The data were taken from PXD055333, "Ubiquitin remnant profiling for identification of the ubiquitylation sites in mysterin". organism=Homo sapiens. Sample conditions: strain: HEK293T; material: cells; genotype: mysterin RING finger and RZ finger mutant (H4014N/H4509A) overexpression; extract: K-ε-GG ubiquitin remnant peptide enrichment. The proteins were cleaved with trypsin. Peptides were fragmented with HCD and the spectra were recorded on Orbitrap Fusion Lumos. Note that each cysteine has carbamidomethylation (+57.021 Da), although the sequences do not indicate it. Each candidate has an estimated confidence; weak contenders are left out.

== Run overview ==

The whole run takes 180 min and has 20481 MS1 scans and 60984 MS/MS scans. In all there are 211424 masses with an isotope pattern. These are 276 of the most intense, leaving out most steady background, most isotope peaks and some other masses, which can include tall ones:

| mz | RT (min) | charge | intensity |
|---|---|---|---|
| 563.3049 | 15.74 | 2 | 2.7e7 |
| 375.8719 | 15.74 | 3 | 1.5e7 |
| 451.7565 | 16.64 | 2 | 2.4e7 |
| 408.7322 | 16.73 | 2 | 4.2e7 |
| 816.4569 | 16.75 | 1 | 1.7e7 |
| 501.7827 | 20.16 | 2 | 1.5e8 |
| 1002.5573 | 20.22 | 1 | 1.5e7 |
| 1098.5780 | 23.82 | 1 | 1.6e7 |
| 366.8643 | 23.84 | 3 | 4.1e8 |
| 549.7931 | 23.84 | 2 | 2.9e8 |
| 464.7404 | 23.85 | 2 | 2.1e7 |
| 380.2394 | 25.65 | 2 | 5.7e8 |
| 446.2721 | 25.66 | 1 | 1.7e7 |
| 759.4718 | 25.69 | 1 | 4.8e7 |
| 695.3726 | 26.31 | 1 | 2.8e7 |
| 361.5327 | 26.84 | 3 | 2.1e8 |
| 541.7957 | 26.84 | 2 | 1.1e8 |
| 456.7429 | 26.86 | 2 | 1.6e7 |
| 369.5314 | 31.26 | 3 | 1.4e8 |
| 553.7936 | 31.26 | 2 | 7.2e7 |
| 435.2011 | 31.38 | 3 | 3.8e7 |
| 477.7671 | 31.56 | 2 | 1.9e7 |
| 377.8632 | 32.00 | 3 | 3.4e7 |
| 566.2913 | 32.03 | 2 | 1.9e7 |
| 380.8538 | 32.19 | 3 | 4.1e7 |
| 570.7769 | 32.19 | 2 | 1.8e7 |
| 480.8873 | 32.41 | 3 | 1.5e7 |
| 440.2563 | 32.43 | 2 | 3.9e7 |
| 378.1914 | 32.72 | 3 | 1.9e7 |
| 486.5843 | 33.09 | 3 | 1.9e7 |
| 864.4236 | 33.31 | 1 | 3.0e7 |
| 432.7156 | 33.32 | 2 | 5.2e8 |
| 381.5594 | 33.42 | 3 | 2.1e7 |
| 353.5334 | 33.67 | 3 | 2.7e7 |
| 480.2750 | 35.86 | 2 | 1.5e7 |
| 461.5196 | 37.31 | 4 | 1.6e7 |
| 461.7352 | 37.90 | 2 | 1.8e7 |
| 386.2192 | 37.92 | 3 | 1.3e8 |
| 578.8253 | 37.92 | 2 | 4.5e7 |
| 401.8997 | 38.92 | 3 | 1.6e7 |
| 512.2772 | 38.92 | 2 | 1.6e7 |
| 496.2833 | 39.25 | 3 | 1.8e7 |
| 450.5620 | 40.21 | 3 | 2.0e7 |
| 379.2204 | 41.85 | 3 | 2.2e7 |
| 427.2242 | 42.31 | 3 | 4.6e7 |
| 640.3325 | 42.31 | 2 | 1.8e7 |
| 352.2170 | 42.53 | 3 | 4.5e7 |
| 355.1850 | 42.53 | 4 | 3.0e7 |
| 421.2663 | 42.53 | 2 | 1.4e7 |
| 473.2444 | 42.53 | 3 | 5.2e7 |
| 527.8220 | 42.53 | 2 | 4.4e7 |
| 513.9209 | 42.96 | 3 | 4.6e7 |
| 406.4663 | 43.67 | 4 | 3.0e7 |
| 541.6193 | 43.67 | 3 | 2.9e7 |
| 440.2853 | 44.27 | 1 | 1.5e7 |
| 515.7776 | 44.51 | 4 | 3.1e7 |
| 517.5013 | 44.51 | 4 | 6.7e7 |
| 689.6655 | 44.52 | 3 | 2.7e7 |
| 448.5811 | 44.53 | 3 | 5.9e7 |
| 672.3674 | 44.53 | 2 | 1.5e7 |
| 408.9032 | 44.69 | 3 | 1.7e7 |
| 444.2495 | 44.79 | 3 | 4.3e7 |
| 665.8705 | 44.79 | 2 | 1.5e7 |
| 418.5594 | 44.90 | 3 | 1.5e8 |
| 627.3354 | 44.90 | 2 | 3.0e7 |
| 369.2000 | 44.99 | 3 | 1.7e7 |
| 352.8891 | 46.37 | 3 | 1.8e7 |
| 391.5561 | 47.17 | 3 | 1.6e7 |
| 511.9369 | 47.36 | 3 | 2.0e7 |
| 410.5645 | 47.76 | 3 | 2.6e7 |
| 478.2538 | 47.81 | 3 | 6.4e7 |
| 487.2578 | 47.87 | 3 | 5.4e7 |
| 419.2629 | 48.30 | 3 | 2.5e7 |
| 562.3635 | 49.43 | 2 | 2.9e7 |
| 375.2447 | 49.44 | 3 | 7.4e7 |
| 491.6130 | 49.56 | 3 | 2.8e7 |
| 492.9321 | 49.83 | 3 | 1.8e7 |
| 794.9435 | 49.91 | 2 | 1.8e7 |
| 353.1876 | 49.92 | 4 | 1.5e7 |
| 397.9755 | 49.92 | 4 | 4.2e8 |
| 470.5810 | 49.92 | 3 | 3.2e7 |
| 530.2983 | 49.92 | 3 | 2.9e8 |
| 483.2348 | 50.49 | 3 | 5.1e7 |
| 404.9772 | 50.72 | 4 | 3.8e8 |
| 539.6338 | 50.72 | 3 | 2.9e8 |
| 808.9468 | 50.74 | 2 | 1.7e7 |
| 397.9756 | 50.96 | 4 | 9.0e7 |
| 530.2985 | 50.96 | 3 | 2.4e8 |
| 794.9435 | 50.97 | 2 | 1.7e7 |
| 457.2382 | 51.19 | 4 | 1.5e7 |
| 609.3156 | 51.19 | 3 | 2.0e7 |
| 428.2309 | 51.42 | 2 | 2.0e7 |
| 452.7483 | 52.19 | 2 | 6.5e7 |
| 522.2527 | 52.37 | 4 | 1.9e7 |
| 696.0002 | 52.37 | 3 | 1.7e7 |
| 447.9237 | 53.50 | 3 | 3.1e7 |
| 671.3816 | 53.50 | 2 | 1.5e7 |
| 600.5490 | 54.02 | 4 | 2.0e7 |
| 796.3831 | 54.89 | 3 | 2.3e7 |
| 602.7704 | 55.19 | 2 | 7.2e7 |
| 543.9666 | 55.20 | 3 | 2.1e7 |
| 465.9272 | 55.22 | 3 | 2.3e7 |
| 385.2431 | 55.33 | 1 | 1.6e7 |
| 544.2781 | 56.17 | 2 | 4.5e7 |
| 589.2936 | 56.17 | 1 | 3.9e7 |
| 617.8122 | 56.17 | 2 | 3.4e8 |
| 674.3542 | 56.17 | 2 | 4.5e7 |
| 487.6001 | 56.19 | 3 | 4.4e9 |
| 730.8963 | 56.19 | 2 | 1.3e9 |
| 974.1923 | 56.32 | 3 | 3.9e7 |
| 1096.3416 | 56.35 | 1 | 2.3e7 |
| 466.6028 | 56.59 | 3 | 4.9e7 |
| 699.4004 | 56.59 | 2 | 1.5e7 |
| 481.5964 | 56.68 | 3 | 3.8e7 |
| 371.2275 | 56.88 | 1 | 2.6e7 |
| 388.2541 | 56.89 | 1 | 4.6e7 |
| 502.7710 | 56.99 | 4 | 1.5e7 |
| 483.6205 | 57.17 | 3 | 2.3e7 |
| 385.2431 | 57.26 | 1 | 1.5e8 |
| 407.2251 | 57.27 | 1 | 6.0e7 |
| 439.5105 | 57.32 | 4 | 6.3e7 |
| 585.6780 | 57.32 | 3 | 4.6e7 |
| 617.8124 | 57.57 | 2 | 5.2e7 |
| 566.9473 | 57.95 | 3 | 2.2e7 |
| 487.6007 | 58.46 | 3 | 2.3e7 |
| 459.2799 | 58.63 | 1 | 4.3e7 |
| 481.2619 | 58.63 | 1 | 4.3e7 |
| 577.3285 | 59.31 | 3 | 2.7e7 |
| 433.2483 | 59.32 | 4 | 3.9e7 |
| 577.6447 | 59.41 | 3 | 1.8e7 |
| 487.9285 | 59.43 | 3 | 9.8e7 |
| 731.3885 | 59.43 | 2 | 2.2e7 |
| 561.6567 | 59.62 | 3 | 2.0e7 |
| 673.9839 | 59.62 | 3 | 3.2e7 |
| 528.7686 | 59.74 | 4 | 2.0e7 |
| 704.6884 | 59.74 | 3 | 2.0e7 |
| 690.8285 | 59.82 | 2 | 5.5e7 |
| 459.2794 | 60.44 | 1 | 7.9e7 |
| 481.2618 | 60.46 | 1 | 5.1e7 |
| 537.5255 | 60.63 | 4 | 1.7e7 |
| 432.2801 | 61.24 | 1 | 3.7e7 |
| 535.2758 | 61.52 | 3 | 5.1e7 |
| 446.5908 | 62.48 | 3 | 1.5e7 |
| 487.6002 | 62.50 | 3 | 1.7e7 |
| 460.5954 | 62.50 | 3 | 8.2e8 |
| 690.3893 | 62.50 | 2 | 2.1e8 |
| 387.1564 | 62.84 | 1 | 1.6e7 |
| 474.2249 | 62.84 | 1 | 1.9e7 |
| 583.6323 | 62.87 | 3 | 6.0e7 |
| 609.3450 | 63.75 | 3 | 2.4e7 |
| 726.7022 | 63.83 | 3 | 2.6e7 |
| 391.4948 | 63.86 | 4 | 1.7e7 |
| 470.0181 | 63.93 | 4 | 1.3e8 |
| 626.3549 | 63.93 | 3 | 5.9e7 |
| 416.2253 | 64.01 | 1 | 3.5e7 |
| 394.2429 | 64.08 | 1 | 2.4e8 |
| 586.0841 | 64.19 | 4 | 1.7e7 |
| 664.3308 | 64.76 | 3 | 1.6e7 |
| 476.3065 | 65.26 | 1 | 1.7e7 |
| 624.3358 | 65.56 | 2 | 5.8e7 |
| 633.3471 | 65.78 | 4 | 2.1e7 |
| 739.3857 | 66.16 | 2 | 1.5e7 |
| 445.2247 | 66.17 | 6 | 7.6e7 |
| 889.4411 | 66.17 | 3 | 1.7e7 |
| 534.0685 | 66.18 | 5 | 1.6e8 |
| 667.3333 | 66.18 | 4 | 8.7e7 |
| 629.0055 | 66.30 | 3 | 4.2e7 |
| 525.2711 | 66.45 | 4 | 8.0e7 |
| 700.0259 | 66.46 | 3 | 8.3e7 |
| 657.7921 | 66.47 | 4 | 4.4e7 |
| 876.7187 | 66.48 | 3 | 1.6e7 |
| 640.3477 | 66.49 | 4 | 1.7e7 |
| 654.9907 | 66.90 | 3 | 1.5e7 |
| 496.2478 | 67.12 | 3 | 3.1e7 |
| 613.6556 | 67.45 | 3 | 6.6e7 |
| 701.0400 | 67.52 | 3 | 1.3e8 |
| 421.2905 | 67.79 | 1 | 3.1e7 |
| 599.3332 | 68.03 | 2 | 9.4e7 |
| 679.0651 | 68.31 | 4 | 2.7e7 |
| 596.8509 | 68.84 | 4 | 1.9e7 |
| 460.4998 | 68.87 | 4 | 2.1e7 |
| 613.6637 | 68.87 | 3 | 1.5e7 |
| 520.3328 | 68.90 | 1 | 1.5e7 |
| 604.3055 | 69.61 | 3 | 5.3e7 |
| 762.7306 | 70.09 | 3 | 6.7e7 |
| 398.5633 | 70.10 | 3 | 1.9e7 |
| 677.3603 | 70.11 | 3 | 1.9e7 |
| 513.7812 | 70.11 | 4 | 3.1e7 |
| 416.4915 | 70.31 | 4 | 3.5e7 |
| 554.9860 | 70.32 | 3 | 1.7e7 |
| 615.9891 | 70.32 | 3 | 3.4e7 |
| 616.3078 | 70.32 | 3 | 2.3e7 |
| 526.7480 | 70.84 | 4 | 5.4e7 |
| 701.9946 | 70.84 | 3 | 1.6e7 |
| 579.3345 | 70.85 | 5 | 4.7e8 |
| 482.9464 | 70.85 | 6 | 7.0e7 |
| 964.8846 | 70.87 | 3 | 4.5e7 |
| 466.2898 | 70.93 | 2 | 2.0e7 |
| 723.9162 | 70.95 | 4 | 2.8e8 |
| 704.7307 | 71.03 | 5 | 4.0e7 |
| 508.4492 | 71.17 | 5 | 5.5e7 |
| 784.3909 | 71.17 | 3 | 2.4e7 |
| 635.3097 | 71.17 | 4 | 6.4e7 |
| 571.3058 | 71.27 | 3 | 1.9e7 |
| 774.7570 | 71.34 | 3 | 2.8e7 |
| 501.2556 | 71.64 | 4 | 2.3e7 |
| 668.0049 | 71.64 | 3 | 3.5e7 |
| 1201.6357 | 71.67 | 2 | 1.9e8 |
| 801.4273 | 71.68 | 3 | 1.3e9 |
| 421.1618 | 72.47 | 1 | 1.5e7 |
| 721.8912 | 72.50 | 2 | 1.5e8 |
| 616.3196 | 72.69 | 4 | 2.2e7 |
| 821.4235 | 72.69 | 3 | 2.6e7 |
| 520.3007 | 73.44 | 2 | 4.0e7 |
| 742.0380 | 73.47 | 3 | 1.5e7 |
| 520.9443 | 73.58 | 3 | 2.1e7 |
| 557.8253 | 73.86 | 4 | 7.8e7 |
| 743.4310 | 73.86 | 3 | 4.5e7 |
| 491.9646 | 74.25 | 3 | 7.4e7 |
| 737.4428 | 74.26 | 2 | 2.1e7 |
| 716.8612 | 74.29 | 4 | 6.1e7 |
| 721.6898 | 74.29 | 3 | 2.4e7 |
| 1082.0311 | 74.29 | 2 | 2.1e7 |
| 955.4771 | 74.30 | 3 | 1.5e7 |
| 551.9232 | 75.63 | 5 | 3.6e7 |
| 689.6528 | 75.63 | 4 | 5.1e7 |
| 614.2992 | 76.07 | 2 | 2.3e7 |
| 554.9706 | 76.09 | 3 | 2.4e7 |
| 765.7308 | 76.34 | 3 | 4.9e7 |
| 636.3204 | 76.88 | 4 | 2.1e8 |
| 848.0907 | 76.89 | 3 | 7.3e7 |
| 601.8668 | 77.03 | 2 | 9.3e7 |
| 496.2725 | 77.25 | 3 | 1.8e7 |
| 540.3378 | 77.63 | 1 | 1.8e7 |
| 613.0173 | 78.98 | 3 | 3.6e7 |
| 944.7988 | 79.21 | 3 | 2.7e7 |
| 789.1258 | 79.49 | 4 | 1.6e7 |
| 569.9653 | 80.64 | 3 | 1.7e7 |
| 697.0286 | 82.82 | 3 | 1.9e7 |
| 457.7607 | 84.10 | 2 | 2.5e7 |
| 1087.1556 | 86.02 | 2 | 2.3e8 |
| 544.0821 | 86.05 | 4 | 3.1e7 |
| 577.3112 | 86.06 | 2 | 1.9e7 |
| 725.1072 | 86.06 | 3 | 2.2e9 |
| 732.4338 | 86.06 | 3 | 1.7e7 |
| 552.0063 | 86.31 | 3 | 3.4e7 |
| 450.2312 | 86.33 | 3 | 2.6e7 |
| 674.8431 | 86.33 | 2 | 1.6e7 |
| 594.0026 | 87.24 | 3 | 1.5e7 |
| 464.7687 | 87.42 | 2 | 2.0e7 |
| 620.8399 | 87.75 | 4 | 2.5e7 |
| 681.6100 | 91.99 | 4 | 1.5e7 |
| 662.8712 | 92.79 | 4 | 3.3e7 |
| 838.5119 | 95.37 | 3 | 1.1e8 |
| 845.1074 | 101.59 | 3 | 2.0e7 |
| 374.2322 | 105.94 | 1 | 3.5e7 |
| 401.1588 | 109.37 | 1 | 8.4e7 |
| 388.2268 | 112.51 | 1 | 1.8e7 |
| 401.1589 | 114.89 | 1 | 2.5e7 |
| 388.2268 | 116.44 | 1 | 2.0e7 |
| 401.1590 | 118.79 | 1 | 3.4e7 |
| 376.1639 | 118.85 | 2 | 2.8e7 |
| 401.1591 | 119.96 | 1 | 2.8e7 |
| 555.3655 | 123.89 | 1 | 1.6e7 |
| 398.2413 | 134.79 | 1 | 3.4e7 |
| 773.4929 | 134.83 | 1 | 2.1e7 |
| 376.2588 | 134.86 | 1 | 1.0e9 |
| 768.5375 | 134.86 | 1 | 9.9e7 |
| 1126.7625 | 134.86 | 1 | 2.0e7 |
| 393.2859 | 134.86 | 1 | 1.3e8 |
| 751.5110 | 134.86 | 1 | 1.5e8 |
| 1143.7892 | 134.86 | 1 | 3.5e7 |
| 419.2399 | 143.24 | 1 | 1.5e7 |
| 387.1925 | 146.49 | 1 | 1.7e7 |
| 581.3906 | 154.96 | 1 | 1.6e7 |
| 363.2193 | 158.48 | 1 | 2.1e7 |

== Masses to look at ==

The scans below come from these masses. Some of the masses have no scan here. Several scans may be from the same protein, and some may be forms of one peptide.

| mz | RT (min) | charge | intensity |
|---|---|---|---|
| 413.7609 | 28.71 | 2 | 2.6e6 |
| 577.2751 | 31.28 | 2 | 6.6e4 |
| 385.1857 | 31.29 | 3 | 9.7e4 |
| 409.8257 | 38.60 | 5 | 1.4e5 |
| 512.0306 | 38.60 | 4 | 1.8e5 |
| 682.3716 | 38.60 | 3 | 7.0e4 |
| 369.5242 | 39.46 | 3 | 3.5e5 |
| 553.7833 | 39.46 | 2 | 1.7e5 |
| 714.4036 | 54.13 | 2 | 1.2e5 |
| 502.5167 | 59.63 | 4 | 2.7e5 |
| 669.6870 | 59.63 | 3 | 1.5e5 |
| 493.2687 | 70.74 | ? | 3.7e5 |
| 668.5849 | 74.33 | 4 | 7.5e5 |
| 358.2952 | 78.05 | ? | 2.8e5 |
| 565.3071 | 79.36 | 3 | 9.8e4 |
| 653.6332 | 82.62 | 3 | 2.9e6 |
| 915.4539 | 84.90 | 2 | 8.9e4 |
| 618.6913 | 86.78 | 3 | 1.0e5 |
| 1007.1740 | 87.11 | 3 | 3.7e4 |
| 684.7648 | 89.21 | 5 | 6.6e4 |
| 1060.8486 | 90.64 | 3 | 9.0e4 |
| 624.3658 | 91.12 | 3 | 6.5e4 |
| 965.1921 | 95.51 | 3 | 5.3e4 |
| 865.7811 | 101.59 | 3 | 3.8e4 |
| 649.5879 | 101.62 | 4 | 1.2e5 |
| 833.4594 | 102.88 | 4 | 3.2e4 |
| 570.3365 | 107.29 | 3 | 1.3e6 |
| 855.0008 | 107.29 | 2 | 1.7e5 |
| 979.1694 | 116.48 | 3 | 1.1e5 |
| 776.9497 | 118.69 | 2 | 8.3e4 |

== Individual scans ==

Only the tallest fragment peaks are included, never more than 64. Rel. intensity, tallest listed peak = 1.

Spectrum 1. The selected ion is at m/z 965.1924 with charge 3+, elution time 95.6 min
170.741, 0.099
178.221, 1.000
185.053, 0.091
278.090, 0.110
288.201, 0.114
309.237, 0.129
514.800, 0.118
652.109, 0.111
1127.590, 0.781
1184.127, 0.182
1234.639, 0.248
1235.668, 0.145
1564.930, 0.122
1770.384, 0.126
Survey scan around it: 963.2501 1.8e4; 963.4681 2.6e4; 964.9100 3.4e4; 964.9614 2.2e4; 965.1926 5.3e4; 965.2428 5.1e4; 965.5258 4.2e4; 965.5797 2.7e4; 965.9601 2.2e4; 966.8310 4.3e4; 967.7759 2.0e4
Likeliest peptide: LALQTIPEDLDLRDDSLLK[GG]NLDIR (60%)
Source protein: Poly(A) polymerase alpha (PAPOLA, P51003) (or a close relative), if the peptide is right
What each peak is: 288.201 = y2; 1127.590 = y18^2; 1184.127 = y19^2; 1234.639 = y20^2

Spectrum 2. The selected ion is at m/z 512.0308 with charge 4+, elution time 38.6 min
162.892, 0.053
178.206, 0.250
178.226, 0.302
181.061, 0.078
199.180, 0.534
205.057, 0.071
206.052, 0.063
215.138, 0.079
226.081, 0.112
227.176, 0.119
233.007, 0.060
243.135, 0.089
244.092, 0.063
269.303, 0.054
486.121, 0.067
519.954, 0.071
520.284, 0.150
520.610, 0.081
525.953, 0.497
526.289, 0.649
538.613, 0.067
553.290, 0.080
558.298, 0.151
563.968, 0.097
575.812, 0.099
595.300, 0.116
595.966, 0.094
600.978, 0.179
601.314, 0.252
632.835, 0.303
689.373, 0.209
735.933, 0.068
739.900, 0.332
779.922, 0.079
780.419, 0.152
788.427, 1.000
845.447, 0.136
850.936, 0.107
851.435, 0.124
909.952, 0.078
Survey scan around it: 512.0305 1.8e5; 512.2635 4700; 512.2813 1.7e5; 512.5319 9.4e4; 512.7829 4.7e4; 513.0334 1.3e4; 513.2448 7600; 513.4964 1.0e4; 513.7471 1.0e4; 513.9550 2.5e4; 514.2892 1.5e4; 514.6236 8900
Likeliest peptide: LLENPTINHQK[GG]NRPTR (99%)
Source protein: Condensin complex subunit 1 (NCAPD2, Q15021)
What each peak is: 199.180 = a2; 215.138 = internal TI; 226.081 = internal EN-H2O; 227.176 = b2; 243.135 = internal LE; 244.092 = internal EN; 525.953 = y12^3; 526.289 = y12^3 isotope; 558.298 = b13^3; 563.968 = y13^3; 575.812 = y8^2; 632.835 = y9^2; 689.373 = y10^2; 739.900 = y11^2; 788.427 = y12^2; 845.447 = y13^2

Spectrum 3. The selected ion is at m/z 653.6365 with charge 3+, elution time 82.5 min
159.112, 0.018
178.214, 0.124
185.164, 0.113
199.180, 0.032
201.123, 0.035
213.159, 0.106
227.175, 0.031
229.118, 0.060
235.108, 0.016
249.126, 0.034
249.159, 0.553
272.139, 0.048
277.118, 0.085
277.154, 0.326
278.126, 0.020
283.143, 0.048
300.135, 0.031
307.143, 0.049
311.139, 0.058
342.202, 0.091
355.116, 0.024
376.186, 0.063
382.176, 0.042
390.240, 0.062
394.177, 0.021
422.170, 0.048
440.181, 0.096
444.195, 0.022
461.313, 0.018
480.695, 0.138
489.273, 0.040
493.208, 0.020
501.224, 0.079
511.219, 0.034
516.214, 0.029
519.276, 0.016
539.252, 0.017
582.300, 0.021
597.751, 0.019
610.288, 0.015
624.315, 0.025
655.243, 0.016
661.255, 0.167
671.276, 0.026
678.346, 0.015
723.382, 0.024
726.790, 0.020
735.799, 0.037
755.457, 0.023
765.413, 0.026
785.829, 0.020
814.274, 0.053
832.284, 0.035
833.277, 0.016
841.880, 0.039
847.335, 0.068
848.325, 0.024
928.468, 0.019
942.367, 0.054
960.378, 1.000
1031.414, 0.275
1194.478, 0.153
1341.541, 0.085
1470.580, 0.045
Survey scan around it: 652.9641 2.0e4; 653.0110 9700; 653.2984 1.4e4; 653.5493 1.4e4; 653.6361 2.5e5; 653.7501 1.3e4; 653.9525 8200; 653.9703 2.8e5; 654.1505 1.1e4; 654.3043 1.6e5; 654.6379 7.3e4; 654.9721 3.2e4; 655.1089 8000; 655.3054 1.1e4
Likeliest peptide: YLLVEFYAP[Oxidation]WCGHCK (85%)
Source protein: Protein disulfide-isomerase (P4HB, P07237)
What each peak is: 185.164 = internal LV-CO; 199.180 = internal LL-CO; 201.123 = internal VE-CO; 213.159 = internal LV; 227.175 = internal LL; 229.118 = internal VE; 235.108 = internal YA; 249.159 = a2; 272.139 = internal P[Oxidation]W-CO; 277.118 = internal EF; 277.154 = b2; 283.143 = internal FY-CO; 300.135 = internal P[Oxidation]W; 307.143 = y2; 311.139 = internal FY; 342.202 = internal LVE; 355.116 = internal CGH; 376.186 = internal VEF; 382.176 = internal FYA; 390.240 = b3; 422.170 = internal EFY-H2O; 440.181 = internal EFY; 444.195 = y3; 480.695 = y7^2; 489.273 = internal LVEF; 501.224 = y4; 511.219 = internal EFYA; 516.214 = y8^2; 539.252 = internal VEFY; 597.751 = y9^2; 661.255 = y5; 671.276 = y10^2; 726.790 = y11-H2O^2; 735.799 = y11^2; 765.413 = b6; 814.274 = internal P[Oxidation]WCGHC; 841.880 = y13^2; 847.335 = y6; 928.468 = b7; 960.378 = y7; 1031.414 = y8; 1194.478 = y9; 1341.541 = y10; 1470.580 = y11

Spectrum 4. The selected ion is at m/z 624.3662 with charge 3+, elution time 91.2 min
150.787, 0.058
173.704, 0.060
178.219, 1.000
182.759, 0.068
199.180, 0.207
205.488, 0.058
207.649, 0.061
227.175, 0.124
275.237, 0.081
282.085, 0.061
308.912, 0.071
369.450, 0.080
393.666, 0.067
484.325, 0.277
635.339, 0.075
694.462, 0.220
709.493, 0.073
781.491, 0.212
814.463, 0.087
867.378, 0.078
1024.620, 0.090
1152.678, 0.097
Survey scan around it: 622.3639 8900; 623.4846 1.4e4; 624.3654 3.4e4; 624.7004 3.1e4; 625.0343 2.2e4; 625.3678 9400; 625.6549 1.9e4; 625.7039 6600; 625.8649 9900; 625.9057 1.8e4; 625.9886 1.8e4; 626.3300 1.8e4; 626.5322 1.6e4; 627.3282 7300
Likeliest peptide: LLFTMLEK[GG]SPLPIVR (90%)
Source protein: Condensin complex subunit 1 (NCAPD2, Q15021)
What each peak is: 199.180 = a2; 227.175 = b2; 484.325 = y4; 694.462 = y6; 781.491 = y7; 1152.678 = y9

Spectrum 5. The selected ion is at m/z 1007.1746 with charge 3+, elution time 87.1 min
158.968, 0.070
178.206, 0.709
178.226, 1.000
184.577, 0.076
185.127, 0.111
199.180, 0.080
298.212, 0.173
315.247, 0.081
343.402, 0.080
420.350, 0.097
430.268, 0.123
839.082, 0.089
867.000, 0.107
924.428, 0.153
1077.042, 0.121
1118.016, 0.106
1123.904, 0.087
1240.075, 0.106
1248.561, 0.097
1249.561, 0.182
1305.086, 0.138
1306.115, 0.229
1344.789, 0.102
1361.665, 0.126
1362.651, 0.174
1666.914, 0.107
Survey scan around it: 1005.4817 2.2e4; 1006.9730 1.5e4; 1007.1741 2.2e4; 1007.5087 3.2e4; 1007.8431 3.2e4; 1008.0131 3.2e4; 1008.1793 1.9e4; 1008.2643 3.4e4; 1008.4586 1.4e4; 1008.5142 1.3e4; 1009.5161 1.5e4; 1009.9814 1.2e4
Likeliest peptide: AILILDNDGDRLFAK[GG]YYDDTYPSVK (90%)
Source protein: Coatomer subunit zeta-1 (COPZ1, P61923)
What each peak is: 185.127 = b2; 298.212 = b3; 430.268 = y4; 924.428 = y8; 1240.075 = y20-NH3^2; 1248.561 = y20^2; 1305.086 = y21^2; 1361.665 = y22^2

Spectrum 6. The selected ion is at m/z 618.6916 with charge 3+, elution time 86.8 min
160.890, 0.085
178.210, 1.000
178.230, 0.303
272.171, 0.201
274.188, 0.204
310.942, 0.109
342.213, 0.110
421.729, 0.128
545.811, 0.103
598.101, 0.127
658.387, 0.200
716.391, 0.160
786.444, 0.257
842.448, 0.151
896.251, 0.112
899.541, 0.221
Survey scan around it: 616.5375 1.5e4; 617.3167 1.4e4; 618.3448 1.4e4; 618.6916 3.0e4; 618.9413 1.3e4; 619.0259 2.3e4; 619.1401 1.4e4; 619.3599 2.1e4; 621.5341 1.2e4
Likeliest peptide: FK[GG]VPQQILQGLVDVR (90%)
Source protein: Monoacylglycerol lipase ABHD6 (ABHD6, Q9BV23)
What each peak is: 274.188 = y2; 421.729 = b6^2; 658.387 = y6; 786.444 = y7; 842.448 = b6; 899.541 = y8

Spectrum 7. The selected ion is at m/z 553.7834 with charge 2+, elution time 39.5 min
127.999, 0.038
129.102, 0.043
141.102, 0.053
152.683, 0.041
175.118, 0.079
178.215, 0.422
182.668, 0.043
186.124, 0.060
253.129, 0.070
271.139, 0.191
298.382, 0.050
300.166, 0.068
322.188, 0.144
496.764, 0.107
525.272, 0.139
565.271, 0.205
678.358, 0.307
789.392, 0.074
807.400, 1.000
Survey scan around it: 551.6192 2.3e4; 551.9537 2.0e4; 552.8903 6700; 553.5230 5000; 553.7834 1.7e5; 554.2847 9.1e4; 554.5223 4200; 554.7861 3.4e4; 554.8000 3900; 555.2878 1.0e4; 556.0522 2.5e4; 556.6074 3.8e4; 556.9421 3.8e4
Likeliest peptide: GK[GG]ELNEFR (99%)
Source protein: Prefoldin subunit 2 (PFDN2, Q9UHV9)
What each peak is: 175.118 = y1; 300.166 = b2; 322.188 = y2; 525.272 = y7^2; 565.271 = y4; 678.358 = y5; 789.392 = y6-H2O; 807.400 = y6

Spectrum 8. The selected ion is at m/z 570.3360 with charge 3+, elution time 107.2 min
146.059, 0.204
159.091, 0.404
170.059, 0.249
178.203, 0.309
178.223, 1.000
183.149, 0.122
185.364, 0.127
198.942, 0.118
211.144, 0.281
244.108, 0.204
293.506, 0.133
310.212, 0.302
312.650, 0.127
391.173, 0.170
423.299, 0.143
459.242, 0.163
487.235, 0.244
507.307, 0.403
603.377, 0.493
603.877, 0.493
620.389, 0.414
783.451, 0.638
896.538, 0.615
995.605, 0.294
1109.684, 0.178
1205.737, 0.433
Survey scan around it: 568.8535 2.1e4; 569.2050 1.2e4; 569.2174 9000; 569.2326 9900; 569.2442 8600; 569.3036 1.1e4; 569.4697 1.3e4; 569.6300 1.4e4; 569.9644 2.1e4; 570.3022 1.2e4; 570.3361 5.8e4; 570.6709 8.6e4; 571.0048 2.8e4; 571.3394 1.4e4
Likeliest peptide: WGFIPLVIYLGFKR (99%)
Source protein: Mitochondrial import receptor subunit TOM7 homolog (TOMM7, Q9P0U1)
What each peak is: 159.091 = imm(W); 183.149 = internal IP-CO; 211.144 = internal IP; 244.108 = b2; 310.212 = internal PLV; 391.173 = b3; 423.299 = internal IPLV; 507.307 = y4; 603.377 = y10^2; 603.877 = y10^2 isotope; 620.389 = y5; 783.451 = y6; 896.538 = y7; 995.605 = y8; 1205.737 = y10

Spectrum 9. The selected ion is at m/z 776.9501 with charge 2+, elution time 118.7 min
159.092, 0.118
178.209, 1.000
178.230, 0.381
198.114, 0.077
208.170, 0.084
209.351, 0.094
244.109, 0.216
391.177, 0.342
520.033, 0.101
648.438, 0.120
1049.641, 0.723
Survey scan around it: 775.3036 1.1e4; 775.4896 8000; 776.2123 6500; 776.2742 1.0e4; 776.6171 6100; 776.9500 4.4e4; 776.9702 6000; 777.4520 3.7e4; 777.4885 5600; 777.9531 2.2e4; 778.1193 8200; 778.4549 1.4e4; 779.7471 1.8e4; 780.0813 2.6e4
Compared with scan 8, this peptide measures about 156.10 Da lighter. Recurring here: that scan's b2 and b3. Shifted by that mass: that scan's y10 to 1049.641 (y9 here).
Likeliest peptide: WGFIPLVIYLGFK (90%)
Source protein: Mitochondrial import receptor subunit TOM7 homolog (TOMM7, Q9P0U1)
What each peak is: 159.092 = imm(W); 244.109 = b2; 391.177 = b3; 1049.641 = y9

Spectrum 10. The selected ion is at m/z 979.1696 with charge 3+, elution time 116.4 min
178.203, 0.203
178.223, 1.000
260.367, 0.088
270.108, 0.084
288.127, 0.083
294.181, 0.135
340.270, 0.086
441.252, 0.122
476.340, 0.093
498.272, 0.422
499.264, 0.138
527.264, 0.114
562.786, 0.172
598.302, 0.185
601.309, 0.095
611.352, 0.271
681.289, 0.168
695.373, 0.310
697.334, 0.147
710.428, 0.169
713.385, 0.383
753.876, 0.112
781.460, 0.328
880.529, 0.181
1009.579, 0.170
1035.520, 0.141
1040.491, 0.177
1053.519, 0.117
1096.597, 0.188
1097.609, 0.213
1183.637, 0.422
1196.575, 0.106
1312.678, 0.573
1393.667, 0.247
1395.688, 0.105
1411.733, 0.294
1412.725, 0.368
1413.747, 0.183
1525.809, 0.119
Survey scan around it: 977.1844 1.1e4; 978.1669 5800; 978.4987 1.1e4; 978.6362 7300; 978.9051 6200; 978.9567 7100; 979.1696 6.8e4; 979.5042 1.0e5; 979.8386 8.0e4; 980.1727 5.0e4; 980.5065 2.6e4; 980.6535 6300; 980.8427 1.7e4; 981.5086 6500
Likeliest peptide: TGPAATTLPDGAAAESLVESSEVAVIGFFK (90%)
Source protein: Protein disulfide-isomerase (P4HB, P07237)
What each peak is: 270.108 = internal PDG; 294.181 = y2; 441.252 = y3; 498.272 = y4; 611.352 = y5; 695.373 = b8-H2O; 710.428 = y6; 713.385 = b8; 781.460 = y7; 880.529 = y8; 1009.579 = y9; 1035.520 = b12-H2O; 1053.519 = b12; 1096.597 = y10; 1097.609 = y10 isotope; 1183.637 = y11; 1312.678 = y12; 1393.667 = b16-H2O; 1411.733 = y13; 1412.725 = y13 isotope

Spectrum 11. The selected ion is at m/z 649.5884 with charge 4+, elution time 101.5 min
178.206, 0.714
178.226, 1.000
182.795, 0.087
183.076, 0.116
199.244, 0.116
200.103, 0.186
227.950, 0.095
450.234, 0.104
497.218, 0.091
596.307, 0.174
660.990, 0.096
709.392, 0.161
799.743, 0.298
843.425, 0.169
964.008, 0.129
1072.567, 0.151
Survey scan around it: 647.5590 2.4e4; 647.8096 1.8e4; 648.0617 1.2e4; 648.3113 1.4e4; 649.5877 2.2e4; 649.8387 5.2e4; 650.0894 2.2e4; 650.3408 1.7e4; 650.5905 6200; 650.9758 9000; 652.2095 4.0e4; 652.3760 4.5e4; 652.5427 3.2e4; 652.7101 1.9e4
Likeliest peptide: AQGPLAMLQHFDTIYSILHHFR (90%)
Source protein: Condensin complex subunit 1 (NCAPD2, Q15021)
What each peak is: 183.076 = b2-NH3; 200.103 = b2; 450.234 = b5-NH3; 596.307 = y4; 709.392 = y5; 843.425 = y13^2; 964.008 = y15^2; 1072.567 = y8

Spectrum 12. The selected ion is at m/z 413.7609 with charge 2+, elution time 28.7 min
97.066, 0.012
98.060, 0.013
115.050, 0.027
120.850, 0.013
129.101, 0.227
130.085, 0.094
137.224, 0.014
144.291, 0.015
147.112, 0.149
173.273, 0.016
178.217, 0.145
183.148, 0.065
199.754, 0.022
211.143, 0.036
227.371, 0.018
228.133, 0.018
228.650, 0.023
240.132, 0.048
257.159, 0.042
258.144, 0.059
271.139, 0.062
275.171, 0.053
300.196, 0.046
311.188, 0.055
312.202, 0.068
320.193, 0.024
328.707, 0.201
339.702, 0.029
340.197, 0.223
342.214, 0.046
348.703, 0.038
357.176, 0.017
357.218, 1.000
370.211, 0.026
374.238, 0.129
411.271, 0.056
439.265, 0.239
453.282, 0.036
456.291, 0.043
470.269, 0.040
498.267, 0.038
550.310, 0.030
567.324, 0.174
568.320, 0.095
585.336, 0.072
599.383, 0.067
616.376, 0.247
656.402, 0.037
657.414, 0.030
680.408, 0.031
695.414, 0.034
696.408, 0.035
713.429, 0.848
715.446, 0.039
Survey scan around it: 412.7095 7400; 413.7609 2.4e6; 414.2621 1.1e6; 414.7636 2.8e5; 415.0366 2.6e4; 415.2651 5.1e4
Likeliest peptide: no reliable match

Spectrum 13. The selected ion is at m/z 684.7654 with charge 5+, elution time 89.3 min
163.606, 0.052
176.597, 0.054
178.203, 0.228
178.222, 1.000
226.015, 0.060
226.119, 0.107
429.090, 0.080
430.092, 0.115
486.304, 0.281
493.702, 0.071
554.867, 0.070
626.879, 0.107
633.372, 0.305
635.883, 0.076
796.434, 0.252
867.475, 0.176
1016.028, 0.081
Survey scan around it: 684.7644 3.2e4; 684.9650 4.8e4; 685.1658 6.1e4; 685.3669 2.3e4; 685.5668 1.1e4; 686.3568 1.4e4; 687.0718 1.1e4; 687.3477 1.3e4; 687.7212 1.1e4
Likeliest peptide: DIVHKPGPIVLTVAK[GG]CWDPSPQAYFTLPR (45%); alternatively DIVHK[GG]PGPIVLTVAKCWDPSPQAYFTLPR (15%)
The doubt is over which residue is modified.
Source protein: Segment polarity protein dishevelled homolog DVL-2 (DVL2, O14641), if the peptide is right
What each peak is (first sequence): 486.304 = y4; 626.879 = b12-H2O^2; 633.372 = y5; 635.883 = b12^2; 796.434 = y6; 867.475 = y7

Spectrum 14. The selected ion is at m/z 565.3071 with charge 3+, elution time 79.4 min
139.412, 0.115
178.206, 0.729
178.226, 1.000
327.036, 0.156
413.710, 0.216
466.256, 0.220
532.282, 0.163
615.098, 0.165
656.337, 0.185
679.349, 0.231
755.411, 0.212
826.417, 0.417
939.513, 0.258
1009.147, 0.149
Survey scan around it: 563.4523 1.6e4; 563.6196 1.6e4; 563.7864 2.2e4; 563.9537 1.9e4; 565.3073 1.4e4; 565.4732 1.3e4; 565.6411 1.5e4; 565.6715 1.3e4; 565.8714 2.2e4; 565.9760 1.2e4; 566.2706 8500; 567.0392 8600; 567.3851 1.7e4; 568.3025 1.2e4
Likeliest peptide: EHLYLVLFFDNKR (90%)
Source protein: Peregrin (BRPF1, P55201)
What each peak is: 413.710 = y6^2; 532.282 = y4; 656.337 = b5; 679.349 = y5; 755.411 = b6; 826.417 = y6

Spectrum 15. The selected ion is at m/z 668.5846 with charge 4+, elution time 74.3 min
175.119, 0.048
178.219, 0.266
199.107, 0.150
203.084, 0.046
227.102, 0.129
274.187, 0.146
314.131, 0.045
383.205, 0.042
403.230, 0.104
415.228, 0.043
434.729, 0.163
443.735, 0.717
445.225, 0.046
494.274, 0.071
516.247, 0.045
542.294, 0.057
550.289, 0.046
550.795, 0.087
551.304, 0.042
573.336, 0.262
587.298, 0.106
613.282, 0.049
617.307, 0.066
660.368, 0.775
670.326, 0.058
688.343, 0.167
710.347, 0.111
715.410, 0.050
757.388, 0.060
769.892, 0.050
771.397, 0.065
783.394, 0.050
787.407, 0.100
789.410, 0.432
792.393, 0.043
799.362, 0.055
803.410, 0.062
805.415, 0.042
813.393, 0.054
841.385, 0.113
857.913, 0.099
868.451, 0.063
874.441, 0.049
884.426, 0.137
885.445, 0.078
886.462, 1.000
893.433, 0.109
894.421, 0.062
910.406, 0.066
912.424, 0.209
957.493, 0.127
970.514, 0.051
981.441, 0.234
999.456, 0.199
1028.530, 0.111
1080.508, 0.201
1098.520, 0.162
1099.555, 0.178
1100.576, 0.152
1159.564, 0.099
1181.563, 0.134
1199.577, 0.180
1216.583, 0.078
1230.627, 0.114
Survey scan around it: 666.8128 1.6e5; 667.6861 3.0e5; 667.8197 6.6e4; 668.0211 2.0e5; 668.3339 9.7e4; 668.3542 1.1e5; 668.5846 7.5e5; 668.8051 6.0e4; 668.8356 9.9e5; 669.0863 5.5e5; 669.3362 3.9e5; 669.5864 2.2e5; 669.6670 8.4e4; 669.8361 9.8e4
Likeliest peptide: GLSVHTDMASVTK[GG]AMAAPESGLEVR (99%)
Source protein: Segment polarity protein dishevelled homolog DVL-2 (DVL2, O14641)
What each peak is: 175.119 = y1; 199.107 = internal PE-CO; 203.084 = internal MA; 227.102 = internal PE; 274.187 = y2; 403.230 = y3; 415.228 = internal TK[GG]A; 434.729 = y8-H2O^2; 443.735 = y8^2; 445.225 = internal K[GG]AM; 494.274 = b5; 573.336 = y5; 587.298 = y16^3; 613.282 = internal PESGLE; 660.368 = y6; 710.347 = b7; 771.397 = y7-H2O; 787.407 = y14^2; 789.410 = y7; 813.393 = b15-H2O^2; 841.385 = b8; 857.913 = b16^2; 868.451 = y8-H2O; 884.426 = b17-H2O^2; 886.462 = y8; 893.433 = b17^2; 894.421 = b9-H2O; 912.424 = b9; 957.493 = y9; 981.441 = b10-H2O; 999.456 = b10; 1028.530 = y10; 1080.508 = b11-H2O; 1098.520 = b11; 1159.564 = y11; 1181.563 = b12-H2O; 1199.577 = b12; 1230.627 = y12

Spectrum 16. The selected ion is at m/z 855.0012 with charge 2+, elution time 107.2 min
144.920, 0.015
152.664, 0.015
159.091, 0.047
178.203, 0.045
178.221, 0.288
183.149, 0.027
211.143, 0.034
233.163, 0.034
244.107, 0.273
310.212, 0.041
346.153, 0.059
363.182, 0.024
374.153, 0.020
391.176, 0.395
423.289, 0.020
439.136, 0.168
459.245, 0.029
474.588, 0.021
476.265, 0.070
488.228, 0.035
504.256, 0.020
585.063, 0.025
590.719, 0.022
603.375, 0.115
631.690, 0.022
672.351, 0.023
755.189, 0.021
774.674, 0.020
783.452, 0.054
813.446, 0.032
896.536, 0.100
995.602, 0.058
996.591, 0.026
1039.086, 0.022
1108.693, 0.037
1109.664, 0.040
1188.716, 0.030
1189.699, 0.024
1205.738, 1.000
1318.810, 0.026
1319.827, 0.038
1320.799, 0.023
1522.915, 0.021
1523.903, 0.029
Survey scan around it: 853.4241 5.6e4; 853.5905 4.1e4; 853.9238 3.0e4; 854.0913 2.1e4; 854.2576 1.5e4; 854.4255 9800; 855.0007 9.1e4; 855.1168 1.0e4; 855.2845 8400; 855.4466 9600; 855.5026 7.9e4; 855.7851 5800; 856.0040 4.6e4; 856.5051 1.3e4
Same neutral mass as scan 8, in a different charge state and at about the same time. Recurring here: scan 8's b2, b3, y6, y7, y8, y10 and y10^2.
Likeliest peptide: WGFIPLVIYLGFKR (99%)
Source protein: Mitochondrial import receptor subunit TOM7 homolog (TOMM7, Q9P0U1)
What each peak is: 159.091 = imm(W); 183.149 = internal IP-CO; 211.143 = internal IP; 244.107 = b2; 310.212 = internal PLV; 363.182 = a3; 391.176 = b3; 476.265 = a4; 504.256 = b4; 603.375 = y10^2; 783.452 = y6; 896.536 = y7; 995.602 = y8; 1108.693 = y9; 1188.716 = y10-NH3; 1205.738 = y10; 1318.810 = y11; 1522.915 = y13

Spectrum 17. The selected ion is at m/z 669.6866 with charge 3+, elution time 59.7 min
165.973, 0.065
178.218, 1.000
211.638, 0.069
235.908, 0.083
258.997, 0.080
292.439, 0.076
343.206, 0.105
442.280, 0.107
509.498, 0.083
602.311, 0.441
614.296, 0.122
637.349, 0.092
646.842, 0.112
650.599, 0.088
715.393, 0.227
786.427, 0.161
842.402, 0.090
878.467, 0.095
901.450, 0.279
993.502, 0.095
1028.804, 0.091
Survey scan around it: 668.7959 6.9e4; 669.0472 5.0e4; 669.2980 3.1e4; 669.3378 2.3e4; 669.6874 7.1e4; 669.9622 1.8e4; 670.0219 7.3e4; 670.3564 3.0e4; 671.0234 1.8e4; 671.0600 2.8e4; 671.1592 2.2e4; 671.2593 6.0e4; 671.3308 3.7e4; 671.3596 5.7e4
Likeliest peptide: LGVHTK[GG]GADIDALCVAPR (90%)
Source protein: Poly(A) polymerase alpha (PAPOLA, P51003) (or a close relative)
What each peak is: 343.206 = y3; 442.280 = y4; 602.311 = y5; 646.842 = b12^2; 715.393 = y6; 786.427 = y7; 878.467 = b8; 901.450 = y8; 993.502 = b9

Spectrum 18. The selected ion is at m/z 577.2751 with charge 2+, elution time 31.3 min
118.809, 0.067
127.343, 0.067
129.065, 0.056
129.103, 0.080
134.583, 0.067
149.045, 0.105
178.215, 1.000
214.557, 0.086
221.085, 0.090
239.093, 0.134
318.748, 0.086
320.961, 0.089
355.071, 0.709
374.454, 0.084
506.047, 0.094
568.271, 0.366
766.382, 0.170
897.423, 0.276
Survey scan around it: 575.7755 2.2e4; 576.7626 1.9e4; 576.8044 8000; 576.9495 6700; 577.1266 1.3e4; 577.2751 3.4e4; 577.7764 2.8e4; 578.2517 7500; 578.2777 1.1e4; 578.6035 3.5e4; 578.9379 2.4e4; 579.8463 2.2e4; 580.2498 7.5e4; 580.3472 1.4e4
Likeliest peptide: QQMGK[GG]EYR (90%)
Source protein: 14-3-3 protein beta/alpha (YWHAB, P31946)
What each peak is: 568.271 = precursor-H2O^2; 766.382 = y5; 897.423 = y6

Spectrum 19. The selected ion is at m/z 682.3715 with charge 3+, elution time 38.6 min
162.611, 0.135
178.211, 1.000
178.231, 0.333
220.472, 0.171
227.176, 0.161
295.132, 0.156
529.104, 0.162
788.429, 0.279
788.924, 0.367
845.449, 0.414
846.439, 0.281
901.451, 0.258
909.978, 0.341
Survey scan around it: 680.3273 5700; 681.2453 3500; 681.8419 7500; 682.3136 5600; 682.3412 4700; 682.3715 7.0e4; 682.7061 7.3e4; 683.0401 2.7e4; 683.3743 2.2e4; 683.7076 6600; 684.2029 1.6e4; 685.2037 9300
Same neutral mass as scan 2, in a different charge state and at about the same time. The peaks in common include that scan's b2, y12^2 and y13^2.
Likeliest peptide: LLENPTINHQK[GG]NRPTR (60%)
Source protein: Condensin complex subunit 1 (NCAPD2, Q15021), if the peptide is right
What each peak is: 227.176 = b2; 788.429 = y12^2; 788.924 = y12^2 isotope; 845.449 = y13^2; 901.451 = y14-NH3^2; 909.978 = y14^2

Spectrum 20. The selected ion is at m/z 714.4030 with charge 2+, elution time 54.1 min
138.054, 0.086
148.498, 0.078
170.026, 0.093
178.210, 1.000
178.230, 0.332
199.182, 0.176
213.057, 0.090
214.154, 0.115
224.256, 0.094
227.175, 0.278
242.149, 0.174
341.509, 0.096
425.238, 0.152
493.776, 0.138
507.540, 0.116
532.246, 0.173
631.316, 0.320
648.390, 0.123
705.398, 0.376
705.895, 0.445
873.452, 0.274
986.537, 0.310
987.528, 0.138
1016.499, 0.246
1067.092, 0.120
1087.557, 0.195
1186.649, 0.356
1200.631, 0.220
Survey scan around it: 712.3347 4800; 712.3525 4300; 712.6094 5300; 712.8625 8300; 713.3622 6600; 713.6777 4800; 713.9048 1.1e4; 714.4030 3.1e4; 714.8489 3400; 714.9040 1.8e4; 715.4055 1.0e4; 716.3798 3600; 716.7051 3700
Likeliest peptide: QLSILK[GG]VDQNR (99%)
Source protein: Protein scribble homolog (SCRIB, Q14160)
What each peak is: 199.182 = internal IL-CO; 214.154 = a2; 227.175 = internal IL; 242.149 = b2; 425.238 = b4-NH3; 493.776 = y7^2; 532.246 = y4; 631.316 = y5; 705.398 = precursor-H2O^2; 705.895 = precursor-NH3^2; 873.452 = y6; 986.537 = y7; 1186.649 = y9

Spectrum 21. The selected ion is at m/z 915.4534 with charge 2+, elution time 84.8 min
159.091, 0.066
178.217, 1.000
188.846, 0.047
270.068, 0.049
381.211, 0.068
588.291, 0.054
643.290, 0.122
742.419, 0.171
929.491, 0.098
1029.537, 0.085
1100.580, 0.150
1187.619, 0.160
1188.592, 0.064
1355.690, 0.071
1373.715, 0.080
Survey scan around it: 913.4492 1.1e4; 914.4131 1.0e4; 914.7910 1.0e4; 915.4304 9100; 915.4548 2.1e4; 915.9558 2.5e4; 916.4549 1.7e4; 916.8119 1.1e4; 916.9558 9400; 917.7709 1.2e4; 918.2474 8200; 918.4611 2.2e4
Likeliest peptide: [Gln->pyro-Glu]-QTLMWSATWPK[GG]EVR (90%)
Source protein: Probable ATP-dependent RNA helicase DDX17 (DDX17, Q92841) (or a close relative)
What each peak is: 159.091 = imm(W); 643.290 = b5; 742.419 = y5; 1029.537 = y7; 1100.580 = y8; 1187.619 = y9; 1355.690 = y10-H2O; 1373.715 = y10

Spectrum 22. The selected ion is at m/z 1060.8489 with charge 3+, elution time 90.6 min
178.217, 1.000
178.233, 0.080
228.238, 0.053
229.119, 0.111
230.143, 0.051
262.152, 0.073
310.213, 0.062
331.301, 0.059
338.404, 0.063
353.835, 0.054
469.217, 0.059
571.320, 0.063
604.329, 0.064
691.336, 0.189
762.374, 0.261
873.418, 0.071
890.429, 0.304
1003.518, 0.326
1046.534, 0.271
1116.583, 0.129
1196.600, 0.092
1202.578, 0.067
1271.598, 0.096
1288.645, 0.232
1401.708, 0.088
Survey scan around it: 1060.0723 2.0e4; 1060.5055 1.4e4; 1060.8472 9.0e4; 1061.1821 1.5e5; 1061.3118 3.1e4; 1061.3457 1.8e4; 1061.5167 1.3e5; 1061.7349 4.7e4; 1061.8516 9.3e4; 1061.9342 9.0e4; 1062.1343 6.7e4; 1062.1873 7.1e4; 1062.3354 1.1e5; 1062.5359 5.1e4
Likeliest peptide: TLFK[GG]LASETEDNDNSLGDILQASDNLSR (90%)
Source protein: ADP-ribosylation factor-binding protein GGA3 (GGA3, Q9NZ52)
What each peak is: 229.119 = internal DI; 262.152 = y2; 691.336 = y6; 762.374 = y7; 873.418 = y8-NH3; 890.429 = y8; 1003.518 = y9; 1116.583 = y10; 1271.598 = y12-NH3; 1288.645 = y12; 1401.708 = y13

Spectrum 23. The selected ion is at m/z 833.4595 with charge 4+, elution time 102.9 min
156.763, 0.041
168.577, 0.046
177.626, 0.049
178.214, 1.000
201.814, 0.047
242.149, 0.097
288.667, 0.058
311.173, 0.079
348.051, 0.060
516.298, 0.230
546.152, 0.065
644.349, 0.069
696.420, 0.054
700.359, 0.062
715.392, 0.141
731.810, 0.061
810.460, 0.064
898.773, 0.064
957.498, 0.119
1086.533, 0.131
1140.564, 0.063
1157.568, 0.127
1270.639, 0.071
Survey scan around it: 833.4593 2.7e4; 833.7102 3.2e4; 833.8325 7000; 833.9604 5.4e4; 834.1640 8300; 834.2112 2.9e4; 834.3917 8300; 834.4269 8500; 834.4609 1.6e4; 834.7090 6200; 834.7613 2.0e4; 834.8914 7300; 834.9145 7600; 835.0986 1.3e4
Likeliest peptide: LQSLPFALTHLNLK[GG]ALWLAENQAQPMLR (90%)
Source protein: Protein scribble homolog (SCRIB, Q14160)
What each peak is: 242.149 = b2; 311.173 = b3-H2O; 516.298 = y4; 644.349 = y5; 715.392 = y6; 957.498 = y8; 1086.533 = y9; 1140.564 = y10-NH3; 1157.568 = y10; 1270.639 = y11

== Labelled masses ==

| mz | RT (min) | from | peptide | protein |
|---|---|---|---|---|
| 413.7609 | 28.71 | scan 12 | unlabelled | - |
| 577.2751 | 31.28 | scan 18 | QQMGK[GG]EYR | YWHAB |
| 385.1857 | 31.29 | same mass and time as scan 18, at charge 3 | QQMGK[GG]EYR | YWHAB |
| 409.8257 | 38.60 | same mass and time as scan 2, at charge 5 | LLENPTINHQK[GG]NRPTR | NCAPD2 |
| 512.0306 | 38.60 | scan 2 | LLENPTINHQK[GG]NRPTR | NCAPD2 |
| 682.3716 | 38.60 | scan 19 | LLENPTINHQK[GG]NRPTR (uncertain) | NCAPD2, if the peptide is right |
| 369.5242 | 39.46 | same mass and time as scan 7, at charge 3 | GK[GG]ELNEFR | PFDN2 |
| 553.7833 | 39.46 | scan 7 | GK[GG]ELNEFR | PFDN2 |
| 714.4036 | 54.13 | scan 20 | QLSILK[GG]VDQNR | SCRIB |
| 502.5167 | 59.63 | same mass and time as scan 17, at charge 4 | LGVHTK[GG]GADIDALCVAPR | PAPOLA (or a close relative) |
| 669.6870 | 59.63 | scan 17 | LGVHTK[GG]GADIDALCVAPR | PAPOLA (or a close relative) |
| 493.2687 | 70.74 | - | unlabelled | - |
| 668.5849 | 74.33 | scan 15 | GLSVHTDMASVTK[GG]AMAAPESGLEVR | DVL2 |
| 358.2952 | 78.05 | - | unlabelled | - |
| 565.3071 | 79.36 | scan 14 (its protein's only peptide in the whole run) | EHLYLVLFFDNKR | BRPF1 (rests on one peptide) |
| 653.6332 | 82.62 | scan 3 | YLLVEFYAP[Oxidation]WCGHCK | P4HB |
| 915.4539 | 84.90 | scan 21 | [Gln->pyro-Glu]-QTLMWSATWPK[GG]EVR | DDX17 (or a close relative) |
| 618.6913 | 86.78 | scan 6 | FK[GG]VPQQILQGLVDVR | ABHD6 |
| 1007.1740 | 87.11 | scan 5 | AILILDNDGDRLFAK[GG]YYDDTYPSVK | COPZ1 |
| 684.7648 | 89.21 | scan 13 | DIVHKPGPIVLTVAK[GG]CWDPSPQAYFTLPR (only a guess) | DVL2, if the peptide is right |
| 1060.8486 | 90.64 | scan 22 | TLFK[GG]LASETEDNDNSLGDILQASDNLSR | GGA3 |
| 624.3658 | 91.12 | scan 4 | LLFTMLEK[GG]SPLPIVR | NCAPD2 |
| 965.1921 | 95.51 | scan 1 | LALQTIPEDLDLRDDSLLK[GG]NLDIR (uncertain) | PAPOLA (or a close relative), if the peptide is right |
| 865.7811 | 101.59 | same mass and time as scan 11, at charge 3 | AQGPLAMLQHFDTIYSILHHFR | NCAPD2 |
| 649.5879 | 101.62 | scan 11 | AQGPLAMLQHFDTIYSILHHFR | NCAPD2 |
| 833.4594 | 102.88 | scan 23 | LQSLPFALTHLNLK[GG]ALWLAENQAQPMLR | SCRIB |
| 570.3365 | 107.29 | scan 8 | WGFIPLVIYLGFKR | TOMM7 |
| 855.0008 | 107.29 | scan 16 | WGFIPLVIYLGFKR | TOMM7 |
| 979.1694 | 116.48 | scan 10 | TGPAATTLPDGAAAESLVESSEVAVIGFFK | P4HB |
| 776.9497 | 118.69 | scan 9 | WGFIPLVIYLGFK | TOMM7 |

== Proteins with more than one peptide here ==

- Scans 2, 4 and 11: 3 peptides of Condensin complex subunit 1 (NCAPD2, Q15021). These scans cover residues 50-71, 205-220 and 1058-1072 of its 1401 residues. Scan 19 may belong here too.
- Scans 3 and 10: 2 peptides of Protein disulfide-isomerase (P4HB, P07237). These scans cover residues 43-57 and 133-162 of its 508 residues.
- Scans 8, 9 and 16: 2 peptides of Mitochondrial import receptor subunit TOM7 homolog (TOMM7, Q9P0U1). These scans cover residues 25-38 of its 55 residues.
- Scans 20 and 23: 2 peptides of Protein scribble homolog (SCRIB, Q14160). These scans cover residues 267-277 and 370-397 of its 1655 residues.